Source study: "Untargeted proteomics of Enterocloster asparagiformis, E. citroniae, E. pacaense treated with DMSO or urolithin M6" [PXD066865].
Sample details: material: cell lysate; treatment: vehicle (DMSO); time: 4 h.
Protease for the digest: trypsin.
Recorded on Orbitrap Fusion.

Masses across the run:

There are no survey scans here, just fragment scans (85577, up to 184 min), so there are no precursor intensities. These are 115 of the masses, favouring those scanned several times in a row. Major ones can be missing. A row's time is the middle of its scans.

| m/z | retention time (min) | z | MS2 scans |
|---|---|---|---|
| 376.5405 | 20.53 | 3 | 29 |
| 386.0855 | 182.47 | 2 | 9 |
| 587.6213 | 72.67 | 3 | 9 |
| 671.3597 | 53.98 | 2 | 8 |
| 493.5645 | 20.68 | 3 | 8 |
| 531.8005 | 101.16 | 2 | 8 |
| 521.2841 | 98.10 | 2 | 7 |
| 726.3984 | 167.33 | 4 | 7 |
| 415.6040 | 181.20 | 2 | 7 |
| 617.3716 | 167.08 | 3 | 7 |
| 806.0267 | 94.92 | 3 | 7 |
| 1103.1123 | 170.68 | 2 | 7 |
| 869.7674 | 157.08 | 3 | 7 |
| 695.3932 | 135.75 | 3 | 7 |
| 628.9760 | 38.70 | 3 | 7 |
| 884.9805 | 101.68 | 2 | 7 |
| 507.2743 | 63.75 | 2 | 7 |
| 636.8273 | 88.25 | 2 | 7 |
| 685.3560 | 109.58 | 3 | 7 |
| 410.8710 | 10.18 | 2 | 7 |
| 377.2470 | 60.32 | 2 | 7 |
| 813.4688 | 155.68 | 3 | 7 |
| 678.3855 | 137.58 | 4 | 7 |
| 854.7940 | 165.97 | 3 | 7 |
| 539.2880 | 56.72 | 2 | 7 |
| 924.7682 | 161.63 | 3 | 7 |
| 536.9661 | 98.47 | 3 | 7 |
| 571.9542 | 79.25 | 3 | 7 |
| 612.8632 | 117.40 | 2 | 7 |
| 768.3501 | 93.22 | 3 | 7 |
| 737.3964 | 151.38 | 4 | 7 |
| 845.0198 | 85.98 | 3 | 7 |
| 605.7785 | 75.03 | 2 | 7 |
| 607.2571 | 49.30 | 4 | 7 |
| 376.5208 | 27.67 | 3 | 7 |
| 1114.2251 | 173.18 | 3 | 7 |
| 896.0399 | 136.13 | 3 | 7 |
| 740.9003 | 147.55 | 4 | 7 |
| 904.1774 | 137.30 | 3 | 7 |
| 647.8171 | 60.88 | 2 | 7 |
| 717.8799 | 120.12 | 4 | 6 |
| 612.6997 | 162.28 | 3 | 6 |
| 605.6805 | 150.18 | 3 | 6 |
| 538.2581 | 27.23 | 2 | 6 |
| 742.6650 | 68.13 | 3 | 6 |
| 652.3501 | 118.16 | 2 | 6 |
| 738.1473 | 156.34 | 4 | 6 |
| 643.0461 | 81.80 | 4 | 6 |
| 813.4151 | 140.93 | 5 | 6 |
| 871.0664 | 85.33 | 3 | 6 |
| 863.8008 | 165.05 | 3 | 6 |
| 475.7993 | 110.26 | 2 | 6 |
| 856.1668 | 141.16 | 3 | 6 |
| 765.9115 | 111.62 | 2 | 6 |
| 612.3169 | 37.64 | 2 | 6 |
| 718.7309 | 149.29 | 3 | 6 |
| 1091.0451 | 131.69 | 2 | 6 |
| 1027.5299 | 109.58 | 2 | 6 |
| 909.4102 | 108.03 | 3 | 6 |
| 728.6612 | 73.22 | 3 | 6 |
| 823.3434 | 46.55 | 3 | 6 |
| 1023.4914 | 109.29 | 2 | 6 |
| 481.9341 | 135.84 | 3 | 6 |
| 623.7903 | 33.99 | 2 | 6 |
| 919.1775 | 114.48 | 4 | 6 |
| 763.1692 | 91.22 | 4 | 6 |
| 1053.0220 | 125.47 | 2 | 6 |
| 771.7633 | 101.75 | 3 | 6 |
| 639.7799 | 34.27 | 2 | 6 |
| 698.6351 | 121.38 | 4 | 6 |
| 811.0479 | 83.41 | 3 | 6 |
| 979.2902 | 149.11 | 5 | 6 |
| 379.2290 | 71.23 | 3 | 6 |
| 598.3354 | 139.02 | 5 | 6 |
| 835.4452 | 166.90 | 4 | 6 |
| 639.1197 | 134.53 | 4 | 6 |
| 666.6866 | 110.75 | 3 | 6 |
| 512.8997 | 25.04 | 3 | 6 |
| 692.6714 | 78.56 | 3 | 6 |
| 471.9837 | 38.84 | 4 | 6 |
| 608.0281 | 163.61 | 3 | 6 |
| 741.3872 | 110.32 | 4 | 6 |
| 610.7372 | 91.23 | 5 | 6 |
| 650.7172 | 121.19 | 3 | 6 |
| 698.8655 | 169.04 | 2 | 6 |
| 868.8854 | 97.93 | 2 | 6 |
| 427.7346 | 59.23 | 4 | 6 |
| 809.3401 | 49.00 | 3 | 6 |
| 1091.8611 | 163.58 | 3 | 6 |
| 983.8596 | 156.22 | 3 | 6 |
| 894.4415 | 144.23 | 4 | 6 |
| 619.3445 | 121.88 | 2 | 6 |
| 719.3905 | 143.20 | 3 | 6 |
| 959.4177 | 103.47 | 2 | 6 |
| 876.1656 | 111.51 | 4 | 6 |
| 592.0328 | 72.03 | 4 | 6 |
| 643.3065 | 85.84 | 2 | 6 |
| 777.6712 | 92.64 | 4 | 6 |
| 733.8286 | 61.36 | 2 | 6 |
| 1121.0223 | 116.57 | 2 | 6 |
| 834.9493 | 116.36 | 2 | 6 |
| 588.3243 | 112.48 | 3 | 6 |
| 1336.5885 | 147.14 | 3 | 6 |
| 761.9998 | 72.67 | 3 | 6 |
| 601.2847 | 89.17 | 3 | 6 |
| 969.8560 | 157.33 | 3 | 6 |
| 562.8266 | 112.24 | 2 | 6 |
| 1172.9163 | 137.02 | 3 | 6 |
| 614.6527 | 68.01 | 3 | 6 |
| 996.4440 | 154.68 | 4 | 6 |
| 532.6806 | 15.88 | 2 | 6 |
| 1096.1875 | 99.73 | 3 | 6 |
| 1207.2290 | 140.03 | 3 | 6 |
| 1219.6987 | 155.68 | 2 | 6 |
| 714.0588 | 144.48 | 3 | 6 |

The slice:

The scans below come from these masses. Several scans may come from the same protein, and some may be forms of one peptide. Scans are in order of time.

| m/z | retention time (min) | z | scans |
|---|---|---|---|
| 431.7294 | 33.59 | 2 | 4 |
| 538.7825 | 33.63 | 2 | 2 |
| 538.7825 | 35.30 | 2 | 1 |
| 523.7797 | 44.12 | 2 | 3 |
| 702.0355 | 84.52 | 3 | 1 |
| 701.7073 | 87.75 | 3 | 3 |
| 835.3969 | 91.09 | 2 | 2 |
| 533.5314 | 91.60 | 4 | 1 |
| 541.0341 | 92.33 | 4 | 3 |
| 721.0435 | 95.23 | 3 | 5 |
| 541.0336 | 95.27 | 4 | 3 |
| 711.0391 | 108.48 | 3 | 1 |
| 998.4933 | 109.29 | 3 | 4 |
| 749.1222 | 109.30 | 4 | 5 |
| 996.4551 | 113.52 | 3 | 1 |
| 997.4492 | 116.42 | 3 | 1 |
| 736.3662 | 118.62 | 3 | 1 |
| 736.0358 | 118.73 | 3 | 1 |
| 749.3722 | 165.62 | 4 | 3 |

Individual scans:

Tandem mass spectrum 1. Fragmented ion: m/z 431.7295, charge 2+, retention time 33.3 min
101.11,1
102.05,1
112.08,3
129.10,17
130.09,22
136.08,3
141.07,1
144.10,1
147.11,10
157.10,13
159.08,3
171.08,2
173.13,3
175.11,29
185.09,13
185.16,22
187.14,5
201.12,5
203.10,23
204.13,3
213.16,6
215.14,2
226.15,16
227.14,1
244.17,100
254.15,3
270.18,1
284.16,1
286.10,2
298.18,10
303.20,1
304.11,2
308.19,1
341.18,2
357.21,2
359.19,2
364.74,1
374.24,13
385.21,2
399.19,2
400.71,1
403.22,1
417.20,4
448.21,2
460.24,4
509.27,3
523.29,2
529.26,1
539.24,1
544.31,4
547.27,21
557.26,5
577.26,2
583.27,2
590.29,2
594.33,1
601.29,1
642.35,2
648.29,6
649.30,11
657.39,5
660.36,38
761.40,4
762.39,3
Peak assignments:
- 101.11: imm(K)
- 129.10: y1-H2O
- 130.09: y1-NH3
- 147.11: y1
- 173.13: LS-CO internal
- 175.11: a2
- 185.09: b2-H2O
- 187.14: TL-CO internal
- 201.12: LS internal
- 203.10: b2
- 215.14: TL internal
- 226.15: y2-H2O
- 227.14: y2-NH3
- 244.17: y2
- 286.10: STD-H2O internal
- 298.18: b3-H2O
- 304.11: STD internal
- 341.18: y3-H2O
- 359.19: y3
- 385.21: b4-H2O
- 403.22: b4
- 417.20: LSTD internal
- 460.24: y4
- 529.26: y5-H2O
- 547.27: y5
- 601.29: b6-H2O
- 642.35: y6-H2O
- 660.36: y6
- 761.40: y7
Call: TTLSTDPK (99%)
Protein: Phosphoenolpyruvate carboxykinase (ATP) (pckA, A0A3E2VHP9, Enterocloster citroniae)

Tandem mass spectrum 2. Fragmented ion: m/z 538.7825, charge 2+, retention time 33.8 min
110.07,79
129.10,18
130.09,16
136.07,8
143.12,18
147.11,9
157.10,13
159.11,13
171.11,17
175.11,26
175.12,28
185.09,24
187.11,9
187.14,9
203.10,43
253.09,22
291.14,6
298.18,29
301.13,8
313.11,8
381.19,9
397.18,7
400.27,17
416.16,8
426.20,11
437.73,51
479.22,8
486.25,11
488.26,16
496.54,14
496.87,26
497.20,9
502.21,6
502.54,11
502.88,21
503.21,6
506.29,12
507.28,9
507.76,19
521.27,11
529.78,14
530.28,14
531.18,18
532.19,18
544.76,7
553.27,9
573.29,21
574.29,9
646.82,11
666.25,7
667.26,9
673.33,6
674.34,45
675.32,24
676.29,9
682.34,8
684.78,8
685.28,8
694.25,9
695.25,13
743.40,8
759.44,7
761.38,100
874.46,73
Peak assignments:
- 175.11: a2
- 175.12: y1
- 185.09: b2-H2O
- 203.10: b2
- 298.18: b3-H2O
- 381.19: y6++
- 437.73: y7++
- 486.25: b5-H2O
- 488.26: y8++
- 529.78: prec-H2O++
- 530.28: prec-H2O++ iso1
- 573.29: y4
- 674.34: y5
- 761.38: y6
- 874.46: y7
Call: TTLSTDPK[+58.0055]R (30%)
Protein: Phosphoenolpyruvate carboxykinase (ATP) (pckA, A0A3E2VHP9, Enterocloster citroniae), if the peptide is right

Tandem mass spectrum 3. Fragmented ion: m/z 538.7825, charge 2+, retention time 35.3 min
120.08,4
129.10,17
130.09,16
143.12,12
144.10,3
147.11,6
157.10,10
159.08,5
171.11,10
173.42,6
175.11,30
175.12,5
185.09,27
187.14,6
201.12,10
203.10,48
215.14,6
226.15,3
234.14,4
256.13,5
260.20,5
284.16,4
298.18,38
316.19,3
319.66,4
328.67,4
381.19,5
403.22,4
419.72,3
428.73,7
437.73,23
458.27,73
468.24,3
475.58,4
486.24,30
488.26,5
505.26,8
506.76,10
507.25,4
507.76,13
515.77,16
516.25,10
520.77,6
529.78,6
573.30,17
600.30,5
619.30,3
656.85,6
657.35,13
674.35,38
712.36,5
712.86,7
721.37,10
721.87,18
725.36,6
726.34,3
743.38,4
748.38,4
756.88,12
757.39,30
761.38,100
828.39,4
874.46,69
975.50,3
Against scan 1, the neutral mass is about 214.11 Da heavier. Recurring here: scan 1's b2 and b4. Moved by the same mass: scan 1's y2 to 458.27 (y3 here), y3 to 573.30 (y4 here), y4 to 674.35 (y5 here), y5 to 761.38 (y6 here), y6 to 874.46 (y7 here).
Peak assignments:
- 175.11: a2
- 175.12: y1
- 185.09: b2-H2O
- 187.14: TL-CO internal
- 201.12: LS internal
- 203.10: b2
- 215.14: TL internal
- 284.16: PK[+58.0055] internal
- 298.18: b3-H2O
- 316.19: b3
- 328.67: y5-H2O++
- 381.19: y6++
- 403.22: b4
- 428.73: y7-H2O++
- 437.73: y7++
- 458.27: y3
- 488.26: y8++
- 529.78: prec-H2O++
- 573.30: y4
- 674.35: y5
- 761.38: y6
- 874.46: y7
- 975.50: y8
Call: TTLSTDPK[+58.0055]R (75%)
Protein: Phosphoenolpyruvate carboxykinase (ATP) (pckA, A0A3E2VHP9, Enterocloster citroniae), if the peptide is right

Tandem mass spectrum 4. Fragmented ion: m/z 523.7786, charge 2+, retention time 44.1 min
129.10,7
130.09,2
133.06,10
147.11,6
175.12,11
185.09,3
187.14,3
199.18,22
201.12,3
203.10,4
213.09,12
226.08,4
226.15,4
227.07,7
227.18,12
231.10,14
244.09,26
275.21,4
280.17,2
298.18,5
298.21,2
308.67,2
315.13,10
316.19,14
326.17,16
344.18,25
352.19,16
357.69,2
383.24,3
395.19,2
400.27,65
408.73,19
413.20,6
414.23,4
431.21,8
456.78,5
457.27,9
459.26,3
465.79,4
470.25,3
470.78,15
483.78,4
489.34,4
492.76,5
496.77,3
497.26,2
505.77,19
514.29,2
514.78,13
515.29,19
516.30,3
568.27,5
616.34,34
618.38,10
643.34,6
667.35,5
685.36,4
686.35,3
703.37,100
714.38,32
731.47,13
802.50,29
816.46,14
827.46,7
Peak assignments:
- 175.12: y1
- 201.12: LS internal
- 203.10: a2
- 213.09: b2-H2O
- 226.15: PK internal
- 231.10: b2
- 308.67: y5++
- 316.19: a3
- 326.17: b3-H2O
- 344.18: b3
- 352.19: y6++
- 383.24: y3-NH3
- 400.27: y3
- 408.73: y7++
- 413.20: b4-H2O
- 431.21: b4
- 459.26: y8++
- 514.78: prec-H2O++
- 616.34: y5
- 685.36: y6-H2O
- 703.37: y6
- 816.46: y7
Call: [+27.9949]-TTLSTDPKR (85%); T[+27.9949]TLSTDPKR (5%)
Protein: Phosphoenolpyruvate carboxykinase (ATP) (pckA, A0A3E2VHP9, Enterocloster citroniae)

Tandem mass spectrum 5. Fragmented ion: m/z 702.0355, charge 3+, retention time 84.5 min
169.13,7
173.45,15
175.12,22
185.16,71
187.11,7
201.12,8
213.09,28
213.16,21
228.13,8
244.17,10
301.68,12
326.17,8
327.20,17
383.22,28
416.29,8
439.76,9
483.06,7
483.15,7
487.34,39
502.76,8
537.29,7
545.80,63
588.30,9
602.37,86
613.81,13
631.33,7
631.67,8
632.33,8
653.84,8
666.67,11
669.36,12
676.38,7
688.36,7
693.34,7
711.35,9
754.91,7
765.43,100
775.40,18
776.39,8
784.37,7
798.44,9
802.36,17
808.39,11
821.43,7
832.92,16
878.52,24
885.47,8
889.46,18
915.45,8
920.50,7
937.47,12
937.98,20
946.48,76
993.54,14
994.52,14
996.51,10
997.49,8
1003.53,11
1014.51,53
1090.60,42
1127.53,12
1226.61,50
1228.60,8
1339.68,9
Peak assignments:
- 175.12: y1
- 185.16: a2
- 213.09: PD internal
- 213.16: b2
- 228.13: IN internal
- 244.17: y4++
- 301.68: y5++
- 326.17: PDI internal
- 327.20: b3
- 383.22: y6++
- 416.29: y3
- 439.76: y7++
- 487.34: y4
- 537.29: y9-NH3++
- 545.80: y9++
- 602.37: y5
- 613.81: b11++
- 653.84: y11++
- 711.35: y12++
- 765.43: y6
- 775.40: y13++
- 798.44: b7
- 832.92: y14++
- 878.52: y7
- 885.47: b8
- 889.46: y15++
- 937.47: y16-H2O++
- 937.98: y16-NH3++
- 946.48: y16++
- 993.54: y8
- 994.52: y17-NH3++
- 996.51: b9-H2O
- 997.49: b9-NH3
- 1014.51: b9
- 1090.60: y9
- 1226.61: b11
- 1339.68: b12
Call: VINLDKDSEPDIYN[+0.9840]AIKR (99%)
Protein: Phosphoenolpyruvate carboxykinase (ATP) (pckA, A0A3E2VHP9, Enterocloster citroniae)

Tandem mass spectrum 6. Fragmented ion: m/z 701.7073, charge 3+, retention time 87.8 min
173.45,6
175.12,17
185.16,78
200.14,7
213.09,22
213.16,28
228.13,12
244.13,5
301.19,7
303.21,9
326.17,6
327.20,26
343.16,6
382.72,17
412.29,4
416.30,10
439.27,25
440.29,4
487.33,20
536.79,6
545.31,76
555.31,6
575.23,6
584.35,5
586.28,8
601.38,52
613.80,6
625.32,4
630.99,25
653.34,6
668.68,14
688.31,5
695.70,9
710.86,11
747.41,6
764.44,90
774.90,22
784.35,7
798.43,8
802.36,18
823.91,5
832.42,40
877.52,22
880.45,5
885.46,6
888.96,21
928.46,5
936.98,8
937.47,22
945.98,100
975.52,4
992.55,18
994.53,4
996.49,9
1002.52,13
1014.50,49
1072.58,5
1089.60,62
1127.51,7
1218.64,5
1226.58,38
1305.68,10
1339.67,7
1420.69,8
Against scan 5, this peptide measures about 0.98 Da lighter. The peaks in common include that scan's b7, b8, b11, b11++, b12, y1, y3 and y4. Moved by the same mass, divided by the ion's charge: scan 5's y5 to 601.38, y5++ to 301.19, y6 to 764.44, y6++ to 382.72, y7 to 877.52.
Peak assignments:
- 175.12: y1
- 185.16: a2
- 200.14: y3-NH3++
- 213.09: PD internal
- 213.16: b2
- 228.13: IN internal
- 244.13: DK internal
- 301.19: y5++
- 303.21: y2
- 326.17: PDI internal
- 327.20: b3
- 343.16: NLD internal
- 382.72: y6++
- 412.29: a4
- 416.30: y3
- 439.27: y7++
- 440.29: b4
- 487.33: y4
- 536.79: y9-NH3++
- 545.31: y9++
- 555.31: b5
- 584.35: y5-NH3
- 601.38: y5
- 613.80: b11++
- 630.99: y16+++
- 653.34: y11++
- 668.68: y17+++
- 695.70: prec-H2O+++
- 710.86: y12++
- 747.41: y6-NH3
- 764.44: y6
- 774.90: y13++
- 798.43: b7
- 823.91: y14-NH3++
- 832.42: y14++
- 877.52: y7
- 880.45: y15-NH3++
- 885.46: b8
- 888.96: y15++
- 936.98: y16-H2O++
- 937.47: y16-NH3++
- 945.98: y16++
- 975.52: y8-NH3
- 992.55: y8
- 996.49: b9-H2O
- 1002.52: y17++
- 1072.58: y9-NH3
- 1089.60: y9
- 1218.64: y10
- 1226.58: b11
- 1305.68: y11
- 1339.67: b12
- 1420.69: y12
Call: VINLDKDSEPDIYNAIKR (99%)
Protein: Phosphoenolpyruvate carboxykinase (ATP) (pckA, A0A3E2VHP9, Enterocloster citroniae)

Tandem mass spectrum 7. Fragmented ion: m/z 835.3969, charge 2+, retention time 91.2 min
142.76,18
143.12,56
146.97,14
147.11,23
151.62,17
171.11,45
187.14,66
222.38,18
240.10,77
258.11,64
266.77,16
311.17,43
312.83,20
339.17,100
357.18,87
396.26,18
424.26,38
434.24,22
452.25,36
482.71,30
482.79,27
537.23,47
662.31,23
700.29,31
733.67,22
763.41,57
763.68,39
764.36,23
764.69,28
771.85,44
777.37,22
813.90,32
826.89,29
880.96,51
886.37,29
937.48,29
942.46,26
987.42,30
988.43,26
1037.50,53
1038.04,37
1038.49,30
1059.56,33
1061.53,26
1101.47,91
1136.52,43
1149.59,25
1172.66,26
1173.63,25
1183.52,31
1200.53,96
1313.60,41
Peak assignments:
- 147.11: y1
- 240.10: b2-H2O
- 258.11: b2
- 339.17: b3-H2O
- 357.18: b3
- 452.25: b4-H2O
- 537.23: y5
- 700.29: y6
- 826.89: prec-NH3++
- 886.37: y7
- 987.42: y8
- 1101.47: y9
- 1183.52: y10-NH3
- 1200.53: y10
Call: EQVIVNTWYGGEM[+15.9949]K (99%)
Protein: Phosphoenolpyruvate carboxykinase (ATP) (pckA, A0A3E2VHP9, Enterocloster citroniae)

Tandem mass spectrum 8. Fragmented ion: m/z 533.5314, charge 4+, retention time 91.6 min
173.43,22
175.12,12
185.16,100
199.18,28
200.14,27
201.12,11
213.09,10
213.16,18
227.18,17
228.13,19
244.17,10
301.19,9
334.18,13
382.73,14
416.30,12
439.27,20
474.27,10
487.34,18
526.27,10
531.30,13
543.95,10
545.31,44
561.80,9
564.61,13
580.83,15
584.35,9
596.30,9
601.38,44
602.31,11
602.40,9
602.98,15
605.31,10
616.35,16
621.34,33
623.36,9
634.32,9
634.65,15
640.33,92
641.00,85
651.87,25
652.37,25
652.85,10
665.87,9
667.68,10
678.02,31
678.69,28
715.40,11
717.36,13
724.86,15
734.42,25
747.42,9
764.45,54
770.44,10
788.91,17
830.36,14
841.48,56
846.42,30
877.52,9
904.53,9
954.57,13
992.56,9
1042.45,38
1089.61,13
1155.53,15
Compared with scan 6, this peptide measures about 28.00 Da heavier. Recurring here: that scan's y5++, y6, y6++, y7, y7++, y8, y9 and y9++. Moved by the same mass, divided by the ion's charge: scan 6's y12++ to 724.86, y13++ to 788.91, y14++ to 846.42, y16+++ to 640.33, y17+++ to 678.02.
Peak assignments:
- 175.12: y1
- 185.16: a2
- 200.14: y3-NH3++
- 213.09: PD internal
- 213.16: b2
- 228.13: IN internal
- 301.19: y5++
- 382.73: y6++
- 416.30: y3
- 439.27: y7++
- 487.34: y4
- 526.27: y13+++
- 545.31: y9++
- 564.61: y14+++
- 584.35: y5-NH3
- 601.38: y5
- 602.31: y15+++
- 640.33: y16+++
- 678.02: y17+++
- 724.86: y12++
- 747.42: y6-NH3
- 764.45: y6
- 788.91: y13++
- 846.42: y14++
- 877.52: y7
- 992.56: y8
- 1089.61: y9
Call: VINLDKDS[+27.9949]EPDIYNAIKR (85%)
Protein: Phosphoenolpyruvate carboxykinase (ATP) (pckA, A0A3E2VHP9, Enterocloster citroniae)

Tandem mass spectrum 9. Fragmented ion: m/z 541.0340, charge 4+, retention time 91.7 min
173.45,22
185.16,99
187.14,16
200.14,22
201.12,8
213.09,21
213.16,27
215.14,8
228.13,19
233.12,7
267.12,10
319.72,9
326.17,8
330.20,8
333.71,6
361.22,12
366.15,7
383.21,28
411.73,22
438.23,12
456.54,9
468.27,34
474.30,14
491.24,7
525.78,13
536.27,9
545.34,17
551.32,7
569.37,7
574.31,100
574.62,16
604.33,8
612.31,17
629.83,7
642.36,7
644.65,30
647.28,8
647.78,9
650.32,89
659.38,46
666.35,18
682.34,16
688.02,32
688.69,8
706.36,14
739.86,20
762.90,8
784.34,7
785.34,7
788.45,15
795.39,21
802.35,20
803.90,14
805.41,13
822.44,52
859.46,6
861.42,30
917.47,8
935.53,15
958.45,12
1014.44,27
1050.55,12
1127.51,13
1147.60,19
Compared with scan 6, the neutral mass is about 58.01 Da heavier. Recurring here: scan 6's b2. Moved by the same mass, divided by the ion's charge: scan 6's y2 to 361.22, y3 to 474.30, y4 to 545.34, y5 to 659.38, y5++ to 330.20.
Peak assignments:
- 185.16: a2
- 200.14: IN-CO internal
- 213.09: PD internal
- 213.16: b2
- 228.13: IN internal
- 326.17: PDI internal
- 330.20: y5++
- 361.22: y2
- 383.21: y9+++
- 411.73: y6++
- 468.27: y7++
- 474.30: y3
- 525.78: y8++
- 536.27: y13+++
- 545.34: y4
- 574.31: y9++
- 574.62: y14+++
- 612.31: y15+++
- 629.83: y10-H2O++
- 642.36: y5-NH3
- 650.32: y16+++
- 659.38: y5
- 682.34: y11++
- 688.02: y17+++
- 739.86: y12++
- 795.39: y13-NH3++
- 803.90: y13++
- 822.44: y6
- 861.42: y14++
- 935.53: y7
- 1050.55: y8
- 1147.60: y9
Call: VINLDKDSEPDIYNAIK[+58.0055]R (60%)
Protein: Phosphoenolpyruvate carboxykinase (ATP) (pckA, A0A3E2VHP9, Enterocloster citroniae), if the peptide is right

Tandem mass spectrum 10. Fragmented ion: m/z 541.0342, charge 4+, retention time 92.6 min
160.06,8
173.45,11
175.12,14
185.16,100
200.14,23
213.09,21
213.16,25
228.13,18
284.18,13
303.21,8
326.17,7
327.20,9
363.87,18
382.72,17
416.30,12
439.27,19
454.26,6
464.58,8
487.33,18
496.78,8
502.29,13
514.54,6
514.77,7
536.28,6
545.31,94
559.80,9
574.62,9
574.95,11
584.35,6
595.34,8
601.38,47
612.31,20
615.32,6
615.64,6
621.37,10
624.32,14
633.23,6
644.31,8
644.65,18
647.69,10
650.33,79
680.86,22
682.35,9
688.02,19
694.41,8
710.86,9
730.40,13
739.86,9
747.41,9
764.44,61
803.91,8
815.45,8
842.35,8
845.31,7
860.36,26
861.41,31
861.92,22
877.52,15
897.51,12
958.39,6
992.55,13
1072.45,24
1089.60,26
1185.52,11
Against scan 6, the neutral mass is about 58.01 Da heavier. Recurring here: that scan's y6, y6++, y7, y7++, y8, y9, y9++ and y12++. Moved by the same mass, divided by the ion's charge: scan 6's y13++ to 803.91, y16+++ to 650.33, y17+++ to 688.02.
Peak assignments:
- 175.12: y1
- 185.16: a2
- 200.14: y3-NH3++
- 213.09: PD internal
- 213.16: b2
- 228.13: IN internal
- 303.21: y2
- 326.17: PDI internal
- 327.20: b3
- 363.87: y9+++
- 382.72: y6++
- 416.30: y3
- 439.27: y7++
- 487.33: y4
- 496.78: y8++
- 545.31: y9++
- 574.62: y14+++
- 574.95: y14+++ iso1
- 584.35: y5-NH3
- 601.38: y5
- 612.31: y15+++
- 650.33: y16+++
- 688.02: y17+++
- 710.86: y12++
- 747.41: y6-NH3
- 764.44: y6
- 803.91: y13++
- 877.52: y7
- 992.55: y8
- 1089.60: y9
Call: VINLDK[+58.0055]DSEPDIYNAIKR (50%)
Protein: Phosphoenolpyruvate carboxykinase (ATP) (pckA, A0A3E2VHP9, Enterocloster citroniae), if the peptide is right

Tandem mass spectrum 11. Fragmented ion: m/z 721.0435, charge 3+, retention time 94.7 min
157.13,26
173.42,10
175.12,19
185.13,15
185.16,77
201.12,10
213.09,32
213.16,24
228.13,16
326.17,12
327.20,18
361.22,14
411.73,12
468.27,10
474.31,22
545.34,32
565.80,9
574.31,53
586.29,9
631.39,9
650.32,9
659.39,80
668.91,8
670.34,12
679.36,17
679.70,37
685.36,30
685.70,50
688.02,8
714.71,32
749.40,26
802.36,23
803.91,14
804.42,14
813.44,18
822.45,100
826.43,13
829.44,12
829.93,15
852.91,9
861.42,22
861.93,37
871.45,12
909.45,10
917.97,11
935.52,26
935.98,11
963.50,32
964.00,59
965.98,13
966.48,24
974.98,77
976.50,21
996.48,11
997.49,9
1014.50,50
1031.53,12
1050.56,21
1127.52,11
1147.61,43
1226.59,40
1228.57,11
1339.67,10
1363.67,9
Against scan 6, this peptide measures about 58.01 Da heavier. Shared peaks include scan 6's b2, b3, b11, b12 and y1. Shifted by that mass: that scan's y2 to 361.22, y3 to 474.31, y4 to 545.34, y5 to 659.39, y6 to 822.45.
Peak assignments:
- 157.13: AI-CO internal
- 175.12: y1
- 185.13: AI internal
- 185.16: a2
- 213.09: PD internal
- 213.16: b2
- 228.13: IN internal
- 326.17: PDI internal
- 327.20: b3
- 361.22: y2
- 411.73: y6++
- 468.27: y7++
- 474.31: y3
- 545.34: y4
- 565.80: y9-NH3++
- 574.31: y9++
- 650.32: y16+++
- 659.39: y5
- 670.34: b12++
- 688.02: y17+++
- 803.91: y13++
- 822.45: y6
- 852.91: y14-NH3++
- 861.42: y14++
- 861.93: y14++ iso1
- 909.45: y15-NH3++
- 917.97: y15++
- 965.98: y16-H2O++
- 966.48: y16-NH3++
- 974.98: y16++
- 997.49: b9-NH3
- 1031.53: y17++
- 1050.56: y8
- 1147.61: y9
- 1226.59: b11
- 1339.67: b12
- 1363.67: y11
Call: VINLDKDSEPDIYNAIK[+58.0055]R (75%)
Protein: Phosphoenolpyruvate carboxykinase (ATP) (pckA, A0A3E2VHP9, Enterocloster citroniae), if the peptide is right

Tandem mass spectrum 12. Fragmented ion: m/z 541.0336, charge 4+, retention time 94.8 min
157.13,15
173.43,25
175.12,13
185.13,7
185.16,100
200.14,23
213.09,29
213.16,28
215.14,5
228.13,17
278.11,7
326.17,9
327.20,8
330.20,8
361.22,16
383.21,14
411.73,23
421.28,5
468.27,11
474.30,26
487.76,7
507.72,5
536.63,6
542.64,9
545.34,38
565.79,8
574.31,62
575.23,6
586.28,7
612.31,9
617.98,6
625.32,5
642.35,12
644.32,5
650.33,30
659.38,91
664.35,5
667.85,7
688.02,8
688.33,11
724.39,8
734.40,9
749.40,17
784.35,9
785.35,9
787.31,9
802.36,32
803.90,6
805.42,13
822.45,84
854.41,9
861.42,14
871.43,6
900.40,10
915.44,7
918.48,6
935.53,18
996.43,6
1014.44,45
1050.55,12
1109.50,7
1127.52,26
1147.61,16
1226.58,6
Compared with scan 6, this peptide measures about 58.01 Da heavier. Shared peaks include that scan's b2, b3, b11 and y1. Shifted by that mass, divided by the ion's charge: scan 6's y2 to 361.22, y3 to 474.30, y4 to 545.34, y5 to 659.38, y5++ to 330.20.
Peak assignments:
- 157.13: AI-CO internal
- 175.12: y1
- 185.13: AI internal
- 185.16: a2
- 200.14: IN-CO internal
- 213.09: PD internal
- 213.16: b2
- 228.13: IN internal
- 278.11: YN internal
- 326.17: PDI internal
- 327.20: b3
- 330.20: y5++
- 361.22: y2
- 383.21: y9+++
- 411.73: y6++
- 468.27: y7++
- 474.30: y3
- 545.34: y4
- 565.79: y9-NH3++
- 574.31: y9++
- 612.31: y15+++
- 642.35: y5-NH3
- 650.33: y16+++
- 659.38: y5
- 688.02: y17+++
- 803.90: y13++
- 805.42: y6-NH3
- 822.45: y6
- 861.42: y14++
- 935.53: y7
- 1050.55: y8
- 1147.61: y9
- 1226.58: b11
Call: VINLDKDSEPDIYNAIK[+58.0055]R (75%)
Protein: Phosphoenolpyruvate carboxykinase (ATP) (pckA, A0A3E2VHP9, Enterocloster citroniae), if the peptide is right

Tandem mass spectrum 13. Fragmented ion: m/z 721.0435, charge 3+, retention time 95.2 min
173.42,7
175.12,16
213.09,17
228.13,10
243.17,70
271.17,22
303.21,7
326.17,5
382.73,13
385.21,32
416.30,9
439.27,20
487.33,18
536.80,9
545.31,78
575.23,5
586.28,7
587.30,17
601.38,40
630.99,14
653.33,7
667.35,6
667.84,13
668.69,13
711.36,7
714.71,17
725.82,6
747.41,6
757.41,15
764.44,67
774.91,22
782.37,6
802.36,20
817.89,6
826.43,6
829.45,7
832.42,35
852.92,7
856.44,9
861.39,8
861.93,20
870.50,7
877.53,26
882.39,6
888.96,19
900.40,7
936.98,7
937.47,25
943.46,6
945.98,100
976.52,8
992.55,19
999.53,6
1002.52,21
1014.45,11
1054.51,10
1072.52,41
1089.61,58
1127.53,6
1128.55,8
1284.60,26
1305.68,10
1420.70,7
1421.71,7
Peak assignments: no ion series assigned
Call: none found

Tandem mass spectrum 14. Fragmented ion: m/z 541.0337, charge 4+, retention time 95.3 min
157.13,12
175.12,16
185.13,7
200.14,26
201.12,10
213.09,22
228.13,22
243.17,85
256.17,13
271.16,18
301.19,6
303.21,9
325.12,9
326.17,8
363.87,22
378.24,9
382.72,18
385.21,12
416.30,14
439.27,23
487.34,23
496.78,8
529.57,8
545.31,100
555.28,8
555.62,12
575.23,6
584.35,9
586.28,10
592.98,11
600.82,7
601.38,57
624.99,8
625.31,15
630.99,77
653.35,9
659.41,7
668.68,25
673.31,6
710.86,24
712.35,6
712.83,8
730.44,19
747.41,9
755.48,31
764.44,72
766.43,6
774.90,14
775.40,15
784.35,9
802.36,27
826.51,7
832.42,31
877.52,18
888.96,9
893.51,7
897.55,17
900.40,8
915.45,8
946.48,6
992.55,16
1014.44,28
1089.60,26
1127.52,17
Peak assignments: no ion series assigned
Call: unknown

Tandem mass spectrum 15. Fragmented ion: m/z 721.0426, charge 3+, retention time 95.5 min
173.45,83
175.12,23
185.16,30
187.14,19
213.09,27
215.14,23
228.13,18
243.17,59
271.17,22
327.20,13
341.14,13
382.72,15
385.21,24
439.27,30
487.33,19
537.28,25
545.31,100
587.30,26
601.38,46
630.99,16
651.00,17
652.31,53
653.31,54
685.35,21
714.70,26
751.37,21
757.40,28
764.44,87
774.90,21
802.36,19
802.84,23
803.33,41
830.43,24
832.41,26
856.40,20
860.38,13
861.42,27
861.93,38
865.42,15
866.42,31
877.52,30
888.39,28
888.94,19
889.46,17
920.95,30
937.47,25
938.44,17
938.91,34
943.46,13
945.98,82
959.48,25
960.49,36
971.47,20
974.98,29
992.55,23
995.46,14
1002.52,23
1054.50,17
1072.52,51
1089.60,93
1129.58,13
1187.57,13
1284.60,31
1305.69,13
Peak assignments: no ion series assigned
Call: no confident match

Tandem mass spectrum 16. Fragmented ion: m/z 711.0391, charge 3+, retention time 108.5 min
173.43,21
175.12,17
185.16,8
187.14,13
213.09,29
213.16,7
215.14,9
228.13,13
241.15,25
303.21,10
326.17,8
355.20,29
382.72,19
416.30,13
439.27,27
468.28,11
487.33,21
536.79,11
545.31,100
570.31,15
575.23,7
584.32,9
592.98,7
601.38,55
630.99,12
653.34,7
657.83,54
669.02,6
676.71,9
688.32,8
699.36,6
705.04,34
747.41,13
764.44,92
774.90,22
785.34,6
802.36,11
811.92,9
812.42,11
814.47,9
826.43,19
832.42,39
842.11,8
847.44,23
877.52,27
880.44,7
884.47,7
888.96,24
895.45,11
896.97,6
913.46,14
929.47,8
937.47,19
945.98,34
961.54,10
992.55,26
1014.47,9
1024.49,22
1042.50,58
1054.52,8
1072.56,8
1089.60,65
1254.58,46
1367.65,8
The same neutral mass as scan 8, in a different charge state, but 17 min later. A modification may sit on another residue here, which would move the fragments between the two sites. Recurring here: that scan's y5, y6, y6++, y7, y7++, y8, y9 and y9++.
Peak assignments:
- 175.12: y1
- 213.09: PD internal
- 213.16: a2
- 228.13: IN internal
- 241.15: b2
- 303.21: y2
- 326.17: PDI internal
- 355.20: b3
- 382.72: y6++
- 416.30: y3
- 439.27: y7++
- 468.28: b4
- 487.33: y4
- 536.79: y9-NH3++
- 545.31: y9++
- 592.98: y15+++
- 601.38: y5
- 630.99: y16+++
- 653.34: y11++
- 747.41: y6-NH3
- 764.44: y6
- 774.90: y13++
- 826.43: b7
- 832.42: y14++
- 877.52: y7
- 880.44: y15-NH3++
- 888.96: y15++
- 895.45: b8-H2O
- 913.46: b8
- 937.47: y16-NH3++
- 945.98: y16++
- 992.55: y8
- 1024.49: b9-H2O
- 1042.50: b9
- 1089.60: y9
- 1254.58: b11
- 1367.65: b12
Call: [+27.9949]-VINLDKDSEPDIYNAIKR (85%)
Protein: Phosphoenolpyruvate carboxykinase (ATP) (pckA, A0A3E2VHP9, Enterocloster citroniae)

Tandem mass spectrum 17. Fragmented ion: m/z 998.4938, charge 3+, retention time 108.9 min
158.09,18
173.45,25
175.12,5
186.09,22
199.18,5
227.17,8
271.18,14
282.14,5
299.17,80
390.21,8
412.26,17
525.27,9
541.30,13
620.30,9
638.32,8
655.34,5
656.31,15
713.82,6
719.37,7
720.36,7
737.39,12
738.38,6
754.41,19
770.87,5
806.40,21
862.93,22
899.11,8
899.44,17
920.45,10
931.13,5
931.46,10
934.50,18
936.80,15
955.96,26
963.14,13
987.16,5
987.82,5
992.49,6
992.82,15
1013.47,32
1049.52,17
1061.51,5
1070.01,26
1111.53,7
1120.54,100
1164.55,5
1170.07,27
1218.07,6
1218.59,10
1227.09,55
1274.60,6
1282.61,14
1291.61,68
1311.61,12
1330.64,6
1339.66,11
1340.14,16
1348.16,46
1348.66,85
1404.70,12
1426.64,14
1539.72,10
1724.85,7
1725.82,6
Peak assignments:
- 158.09: a2
- 175.12: y1
- 186.09: b2
- 199.18: LL-CO internal
- 227.17: LL internal
- 271.18: a3
- 282.14: b3-NH3
- 299.17: b3
- 390.21: y3
- 412.26: b4
- 525.27: y9++
- 541.30: b5
- 620.30: y5
- 638.32: b6-NH3
- 655.34: b6
- 656.31: y11++
- 713.82: y12++
- 719.37: y6
- 737.39: b7-NH3
- 754.41: b7
- 806.40: y7
- 862.93: y15++
- 899.11: y24+++
- 899.44: y24+++ iso1
- 920.45: y16++
- 934.50: y8
- 936.80: y25+++
- 955.96: y17++
- 992.49: prec-H2O+++
- 992.82: prec-NH3+++
- 1013.47: y18++
- 1049.52: y9
- 1061.51: y19-NH3++
- 1070.01: y19++
- 1111.53: y20-H2O++
- 1120.54: y20++
- 1164.55: y10
- 1170.07: y21++
- 1218.07: y22-H2O++
- 1218.59: y22-NH3++
- 1227.09: y22++
- 1282.61: y23-H2O++
- 1291.61: y23++
- 1311.61: y11
- 1348.16: y24++
- 1348.66: y24++ iso1
- 1404.70: y25++
- 1426.64: y12
- 1539.72: y13
- 1724.85: y15
Call: NALLENVTLDADGKIDFDDKSVTENTR (99%)
Protein: Phosphoenolpyruvate carboxykinase (ATP) (pckA, A0A3E2VHP9, Enterocloster citroniae)

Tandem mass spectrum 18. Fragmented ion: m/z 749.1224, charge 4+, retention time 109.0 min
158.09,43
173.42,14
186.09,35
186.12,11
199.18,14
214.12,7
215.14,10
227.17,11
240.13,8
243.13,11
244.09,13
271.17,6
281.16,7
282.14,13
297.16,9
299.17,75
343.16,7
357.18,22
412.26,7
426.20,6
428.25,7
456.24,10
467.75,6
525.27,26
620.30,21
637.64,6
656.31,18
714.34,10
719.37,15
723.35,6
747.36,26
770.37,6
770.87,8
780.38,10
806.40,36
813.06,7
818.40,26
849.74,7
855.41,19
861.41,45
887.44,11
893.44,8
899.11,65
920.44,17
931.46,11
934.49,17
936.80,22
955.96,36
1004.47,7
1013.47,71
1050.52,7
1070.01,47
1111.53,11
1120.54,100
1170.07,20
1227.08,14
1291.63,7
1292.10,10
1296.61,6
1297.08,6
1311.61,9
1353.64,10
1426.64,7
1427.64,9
The same neutral mass as scan 17, in a different charge state and at about the same time. Shared peaks include that scan's y17++, y18++, y19++, y20++, y21++, y22++, y24+++ and y25+++.
Peak assignments:
- 158.09: a2
- 186.09: b2
- 186.12: GK internal
- 199.18: LL-CO internal
- 214.12: NV internal
- 215.14: TL internal
- 227.17: LL internal
- 243.13: LE internal
- 244.09: EN internal
- 271.17: a3
- 281.16: b3-H2O
- 282.14: b3-NH3
- 299.17: b3
- 343.16: ENV internal
- 357.18: LEN internal
- 412.26: b4
- 428.25: NVTL internal
- 456.24: LENV internal
- 467.75: y8++
- 525.27: y9++
- 620.30: y5
- 637.64: y17+++
- 656.31: y11++
- 719.37: y6
- 747.36: y20+++
- 770.37: y13++
- 770.87: y13++ iso1
- 780.38: y21+++
- 806.40: y7
- 818.40: y22+++
- 861.41: y23+++
- 899.11: y24+++
- 920.44: y16++
- 934.49: y8
- 936.80: y25+++
- 955.96: y17++
- 1004.47: y18-H2O++
- 1013.47: y18++
- 1070.01: y19++
- 1111.53: y20-H2O++
- 1120.54: y20++
- 1170.07: y21++
- 1227.08: y22++
- 1311.61: y11
- 1426.64: y12
- 1427.64: y12 iso1
Call: NALLENVTLDADGKIDFDDKSVTENTR (99%)
Protein: Phosphoenolpyruvate carboxykinase (ATP) (pckA, A0A3E2VHP9, Enterocloster citroniae)

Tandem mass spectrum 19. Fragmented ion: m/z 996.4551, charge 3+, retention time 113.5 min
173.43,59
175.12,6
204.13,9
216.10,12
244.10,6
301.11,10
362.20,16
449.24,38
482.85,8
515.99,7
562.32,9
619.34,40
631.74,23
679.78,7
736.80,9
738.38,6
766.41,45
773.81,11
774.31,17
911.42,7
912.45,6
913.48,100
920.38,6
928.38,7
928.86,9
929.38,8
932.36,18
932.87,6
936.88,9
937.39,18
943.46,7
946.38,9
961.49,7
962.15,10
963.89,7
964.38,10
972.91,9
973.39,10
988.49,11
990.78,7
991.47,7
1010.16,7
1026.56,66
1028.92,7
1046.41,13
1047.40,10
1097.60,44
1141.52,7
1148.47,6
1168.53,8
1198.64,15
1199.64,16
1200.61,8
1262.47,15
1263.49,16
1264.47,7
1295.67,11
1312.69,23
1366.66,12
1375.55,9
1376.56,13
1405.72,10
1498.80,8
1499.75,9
Peak assignments:
- 204.13: y2
- 216.10: NT internal
- 301.11: NGE internal
- 362.20: y4
- 449.24: y5
- 562.32: y6
- 619.34: y7
- 631.74: b12++
- 679.78: b13-NH3++
- 736.80: b14-NH3++
- 766.41: y8
- 773.81: b15++
- 774.31: b15++ iso1
- 912.45: y18-NH3++
- 913.48: y9
- 932.36: b9
- 936.88: b18-H2O++
- 937.39: b18-H2O++ iso1
- 990.78: prec-NH3+++
- 1026.56: y10
- 1046.41: b10
- 1097.60: y11
- 1198.64: y12
- 1199.64: y12 iso1
- 1262.47: b12
- 1263.49: b12 iso1
- 1295.67: y13-NH3
- 1312.69: y13
- 1375.55: b13
- 1376.56: b13 iso1
Call: GIASM[+15.9949]HC[+58.0055]SANTDLNGENTAIFFGLSGTGK (90%)
Protein: Phosphoenolpyruvate carboxykinase (ATP) (pckA, A0A3E2VHP9, Enterocloster citroniae)

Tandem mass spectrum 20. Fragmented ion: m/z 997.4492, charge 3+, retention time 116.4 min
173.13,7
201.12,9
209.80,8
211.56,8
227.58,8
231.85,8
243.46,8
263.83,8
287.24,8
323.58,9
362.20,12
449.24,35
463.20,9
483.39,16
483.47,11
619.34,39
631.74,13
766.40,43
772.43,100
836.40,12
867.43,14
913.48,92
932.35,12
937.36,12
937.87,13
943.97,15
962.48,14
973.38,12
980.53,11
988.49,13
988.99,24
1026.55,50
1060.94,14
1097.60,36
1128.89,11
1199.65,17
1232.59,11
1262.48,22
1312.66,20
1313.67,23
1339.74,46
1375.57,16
Peak assignments:
- 173.13: LS-CO internal
- 201.12: LS internal
- 362.20: y4
- 449.24: y5
- 619.34: y7
- 631.74: b12++
- 766.40: y8
- 913.48: y9
- 932.35: b9
- 937.36: b18-H2O++
- 937.87: b18-NH3++
- 973.38: b19-NH3++
- 1026.55: y10
- 1097.60: y11
- 1262.48: b12
- 1313.67: y13
- 1375.57: b13
Call: GIASM[+15.9949]HC[+58.0055]SANTDLNGEN[+0.9840]TAIFFGLSGTGK selected as M+2 (65%); GIASM[+15.9949]HC[+58.0055]SANTDLN[+0.9840]GENTAIFFGLSGTGK selected as M+2 (25%)
Protein: Phosphoenolpyruvate carboxykinase (ATP) (pckA, A0A3E2VHP9, Enterocloster citroniae)

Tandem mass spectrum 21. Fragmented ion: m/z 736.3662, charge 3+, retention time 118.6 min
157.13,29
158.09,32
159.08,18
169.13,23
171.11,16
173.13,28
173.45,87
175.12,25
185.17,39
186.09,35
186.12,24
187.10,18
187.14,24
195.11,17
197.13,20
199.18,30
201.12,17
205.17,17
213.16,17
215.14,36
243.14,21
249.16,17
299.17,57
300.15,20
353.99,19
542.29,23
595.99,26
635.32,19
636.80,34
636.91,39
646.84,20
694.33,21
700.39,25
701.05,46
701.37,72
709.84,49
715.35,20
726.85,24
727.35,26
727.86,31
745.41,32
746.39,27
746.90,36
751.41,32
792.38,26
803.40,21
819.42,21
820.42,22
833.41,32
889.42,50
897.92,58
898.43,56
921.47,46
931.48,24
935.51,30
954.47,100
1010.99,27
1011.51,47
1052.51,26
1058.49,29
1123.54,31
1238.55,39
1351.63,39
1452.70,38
Peak assignments:
- 158.09: a2
- 186.09: b2
- 299.17: b3
- 300.15: LDA internal
- 726.85: y13++
- 727.35: y13++ iso1
- 833.41: y15++
- 889.42: y16-NH3++
- 897.92: y16++
- 954.47: y17++
- 1010.99: y18++
- 1052.51: y9
- 1123.54: y10
- 1238.55: y11
- 1351.63: y12
- 1452.70: y13
Call: NALLENVTLDADGKIDFDDK selected as M+1 (90%)
Protein: Phosphoenolpyruvate carboxykinase (ATP) (pckA, A0A3E2VHP9, Enterocloster citroniae)

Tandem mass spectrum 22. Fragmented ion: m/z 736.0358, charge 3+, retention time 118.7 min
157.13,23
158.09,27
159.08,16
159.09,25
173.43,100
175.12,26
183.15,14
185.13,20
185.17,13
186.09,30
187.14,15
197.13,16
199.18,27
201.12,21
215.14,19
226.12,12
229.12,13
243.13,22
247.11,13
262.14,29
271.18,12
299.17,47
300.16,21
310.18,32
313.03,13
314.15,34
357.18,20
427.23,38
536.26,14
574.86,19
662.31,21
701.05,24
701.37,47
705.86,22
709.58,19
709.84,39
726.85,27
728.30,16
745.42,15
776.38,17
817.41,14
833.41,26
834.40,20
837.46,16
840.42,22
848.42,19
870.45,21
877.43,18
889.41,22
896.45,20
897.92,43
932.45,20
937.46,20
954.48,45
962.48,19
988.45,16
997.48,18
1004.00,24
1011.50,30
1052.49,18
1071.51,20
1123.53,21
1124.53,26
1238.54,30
Compared with scan 17, this peptide measures about 787.37 Da lighter. The peaks in common include that scan's b2 and b3. Moved by the same mass, divided by the ion's charge: scan 17's y9 to 262.14 (y2 here), y15 to 937.46 (y8 here), y20++ to 726.85 (y13++ here), y21++ to 776.38 (y14++ here), y22++ to 833.41 (y15++ here).
Peak assignments:
- 158.09: a2
- 186.09: b2
- 262.14: y2
- 271.18: a3
- 299.17: b3
- 300.16: LDA internal
- 357.18: LEN internal
- 726.85: y13++
- 776.38: y14++
- 833.41: y15++
- 837.46: b8-H2O
- 889.41: y16-NH3++
- 897.92: y16++
- 937.46: y8
- 954.48: y17++
- 1052.49: y9
- 1123.53: y10
- 1124.53: y10 iso1
- 1238.54: y11
Call: NALLENVTLDADGKIDFDDK (99%)
Protein: Phosphoenolpyruvate carboxykinase (ATP) (pckA, A0A3E2VHP9, Enterocloster citroniae)

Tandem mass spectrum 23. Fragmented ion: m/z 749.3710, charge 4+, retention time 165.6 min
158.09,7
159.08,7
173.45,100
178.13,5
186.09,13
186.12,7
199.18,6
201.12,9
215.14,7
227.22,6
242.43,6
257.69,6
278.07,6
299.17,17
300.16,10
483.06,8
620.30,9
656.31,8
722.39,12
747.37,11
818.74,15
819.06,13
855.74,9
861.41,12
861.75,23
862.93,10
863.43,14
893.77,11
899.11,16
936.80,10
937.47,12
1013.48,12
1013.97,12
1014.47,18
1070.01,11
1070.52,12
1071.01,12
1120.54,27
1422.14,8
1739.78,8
Peak assignments:
- 158.09: a2
- 186.09: b2
- 299.17: b3
- 300.16: LDA internal
- 620.30: y5
- 656.31: y11++
- 747.37: y20+++
- 861.41: y23+++
- 861.75: y23+++ iso1
- 862.93: y15++
- 863.43: y15++ iso1
- 899.11: y24+++
- 936.80: y25+++
- 1013.48: y18++
- 1070.01: y19++
- 1120.54: y20++
Call: NALLENVTLDADGKIDFDDKSVTENTR selected as M+1 (50%); NALLEN[+0.9840]VTLDADGKIDFDDKSVTENTR (25%); DALLENVTLDADGKIDFDDKSVTENTR (15%)
Protein: Phosphoenolpyruvate carboxykinase (ATP) (pckA, A0A3E2VHP9, Enterocloster citroniae), if the peptide is right

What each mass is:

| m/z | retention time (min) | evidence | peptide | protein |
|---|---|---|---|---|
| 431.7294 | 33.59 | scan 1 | TTLSTDPK | pckA |
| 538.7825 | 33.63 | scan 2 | TTLSTDPK[+58.0055]R (only a guess) | pckA, if the peptide is right |
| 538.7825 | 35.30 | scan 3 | TTLSTDPK[+58.0055]R (uncertain) | pckA, if the peptide is right |
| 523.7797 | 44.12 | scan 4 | [+27.9949]-TTLSTDPKR (site uncertain) | pckA |
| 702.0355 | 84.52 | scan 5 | VINLDKDSEPDIYN[+0.9840]AIKR | pckA |
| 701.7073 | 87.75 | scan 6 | VINLDKDSEPDIYNAIKR | pckA |
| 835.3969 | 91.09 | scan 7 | EQVIVNTWYGGEM[+15.9949]K | pckA |
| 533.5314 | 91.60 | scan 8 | VINLDKDS[+27.9949]EPDIYNAIKR | pckA |
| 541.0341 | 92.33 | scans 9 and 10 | VINLDKDSEPDIYNAIK[+58.0055]R (uncertain) | pckA, if the peptide is right |
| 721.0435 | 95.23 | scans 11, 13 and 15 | VINLDKDSEPDIYNAIK[+58.0055]R (uncertain) | pckA, if the peptide is right |
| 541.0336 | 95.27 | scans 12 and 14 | VINLDKDSEPDIYNAIK[+58.0055]R (uncertain) | pckA, if the peptide is right |
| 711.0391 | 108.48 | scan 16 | [+27.9949]-VINLDKDSEPDIYNAIKR | pckA |
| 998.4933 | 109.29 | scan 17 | NALLENVTLDADGKIDFDDKSVTENTR | pckA |
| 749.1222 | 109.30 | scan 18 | NALLENVTLDADGKIDFDDKSVTENTR | pckA |
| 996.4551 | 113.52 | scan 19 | GIASM[+15.9949]HC[+58.0055]SANTDLNGENTAIFFGLSGTGK | pckA |
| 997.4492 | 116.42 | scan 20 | GIASM[+15.9949]HC[+58.0055]SANTDLNGEN[+0.9840]TAIFFGLSGTGK selected as M+2 (uncertain) | pckA |
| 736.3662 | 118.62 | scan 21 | NALLENVTLDADGKIDFDDK selected as M+1 | pckA |
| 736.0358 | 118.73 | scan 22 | NALLENVTLDADGKIDFDDK | pckA |
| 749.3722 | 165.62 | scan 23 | NALLENVTLDADGKIDFDDKSVTENTR selected as M+1 (only a guess) | pckA, if the peptide is right |

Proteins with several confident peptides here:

- Scans 1, 4, 5, 6, 7, 8, 16, 17, 18, 19, 20, 21 and 22: 7 peptides of Phosphoenolpyruvate carboxykinase (ATP) (pckA, A0A3E2VHP9, Enterocloster citroniae). These scans cover residues 192-205, 220-257 and 283-327 of its 534 residues. Scans 2, 3, 9, 10, 11, 12 and 23 may belong here too.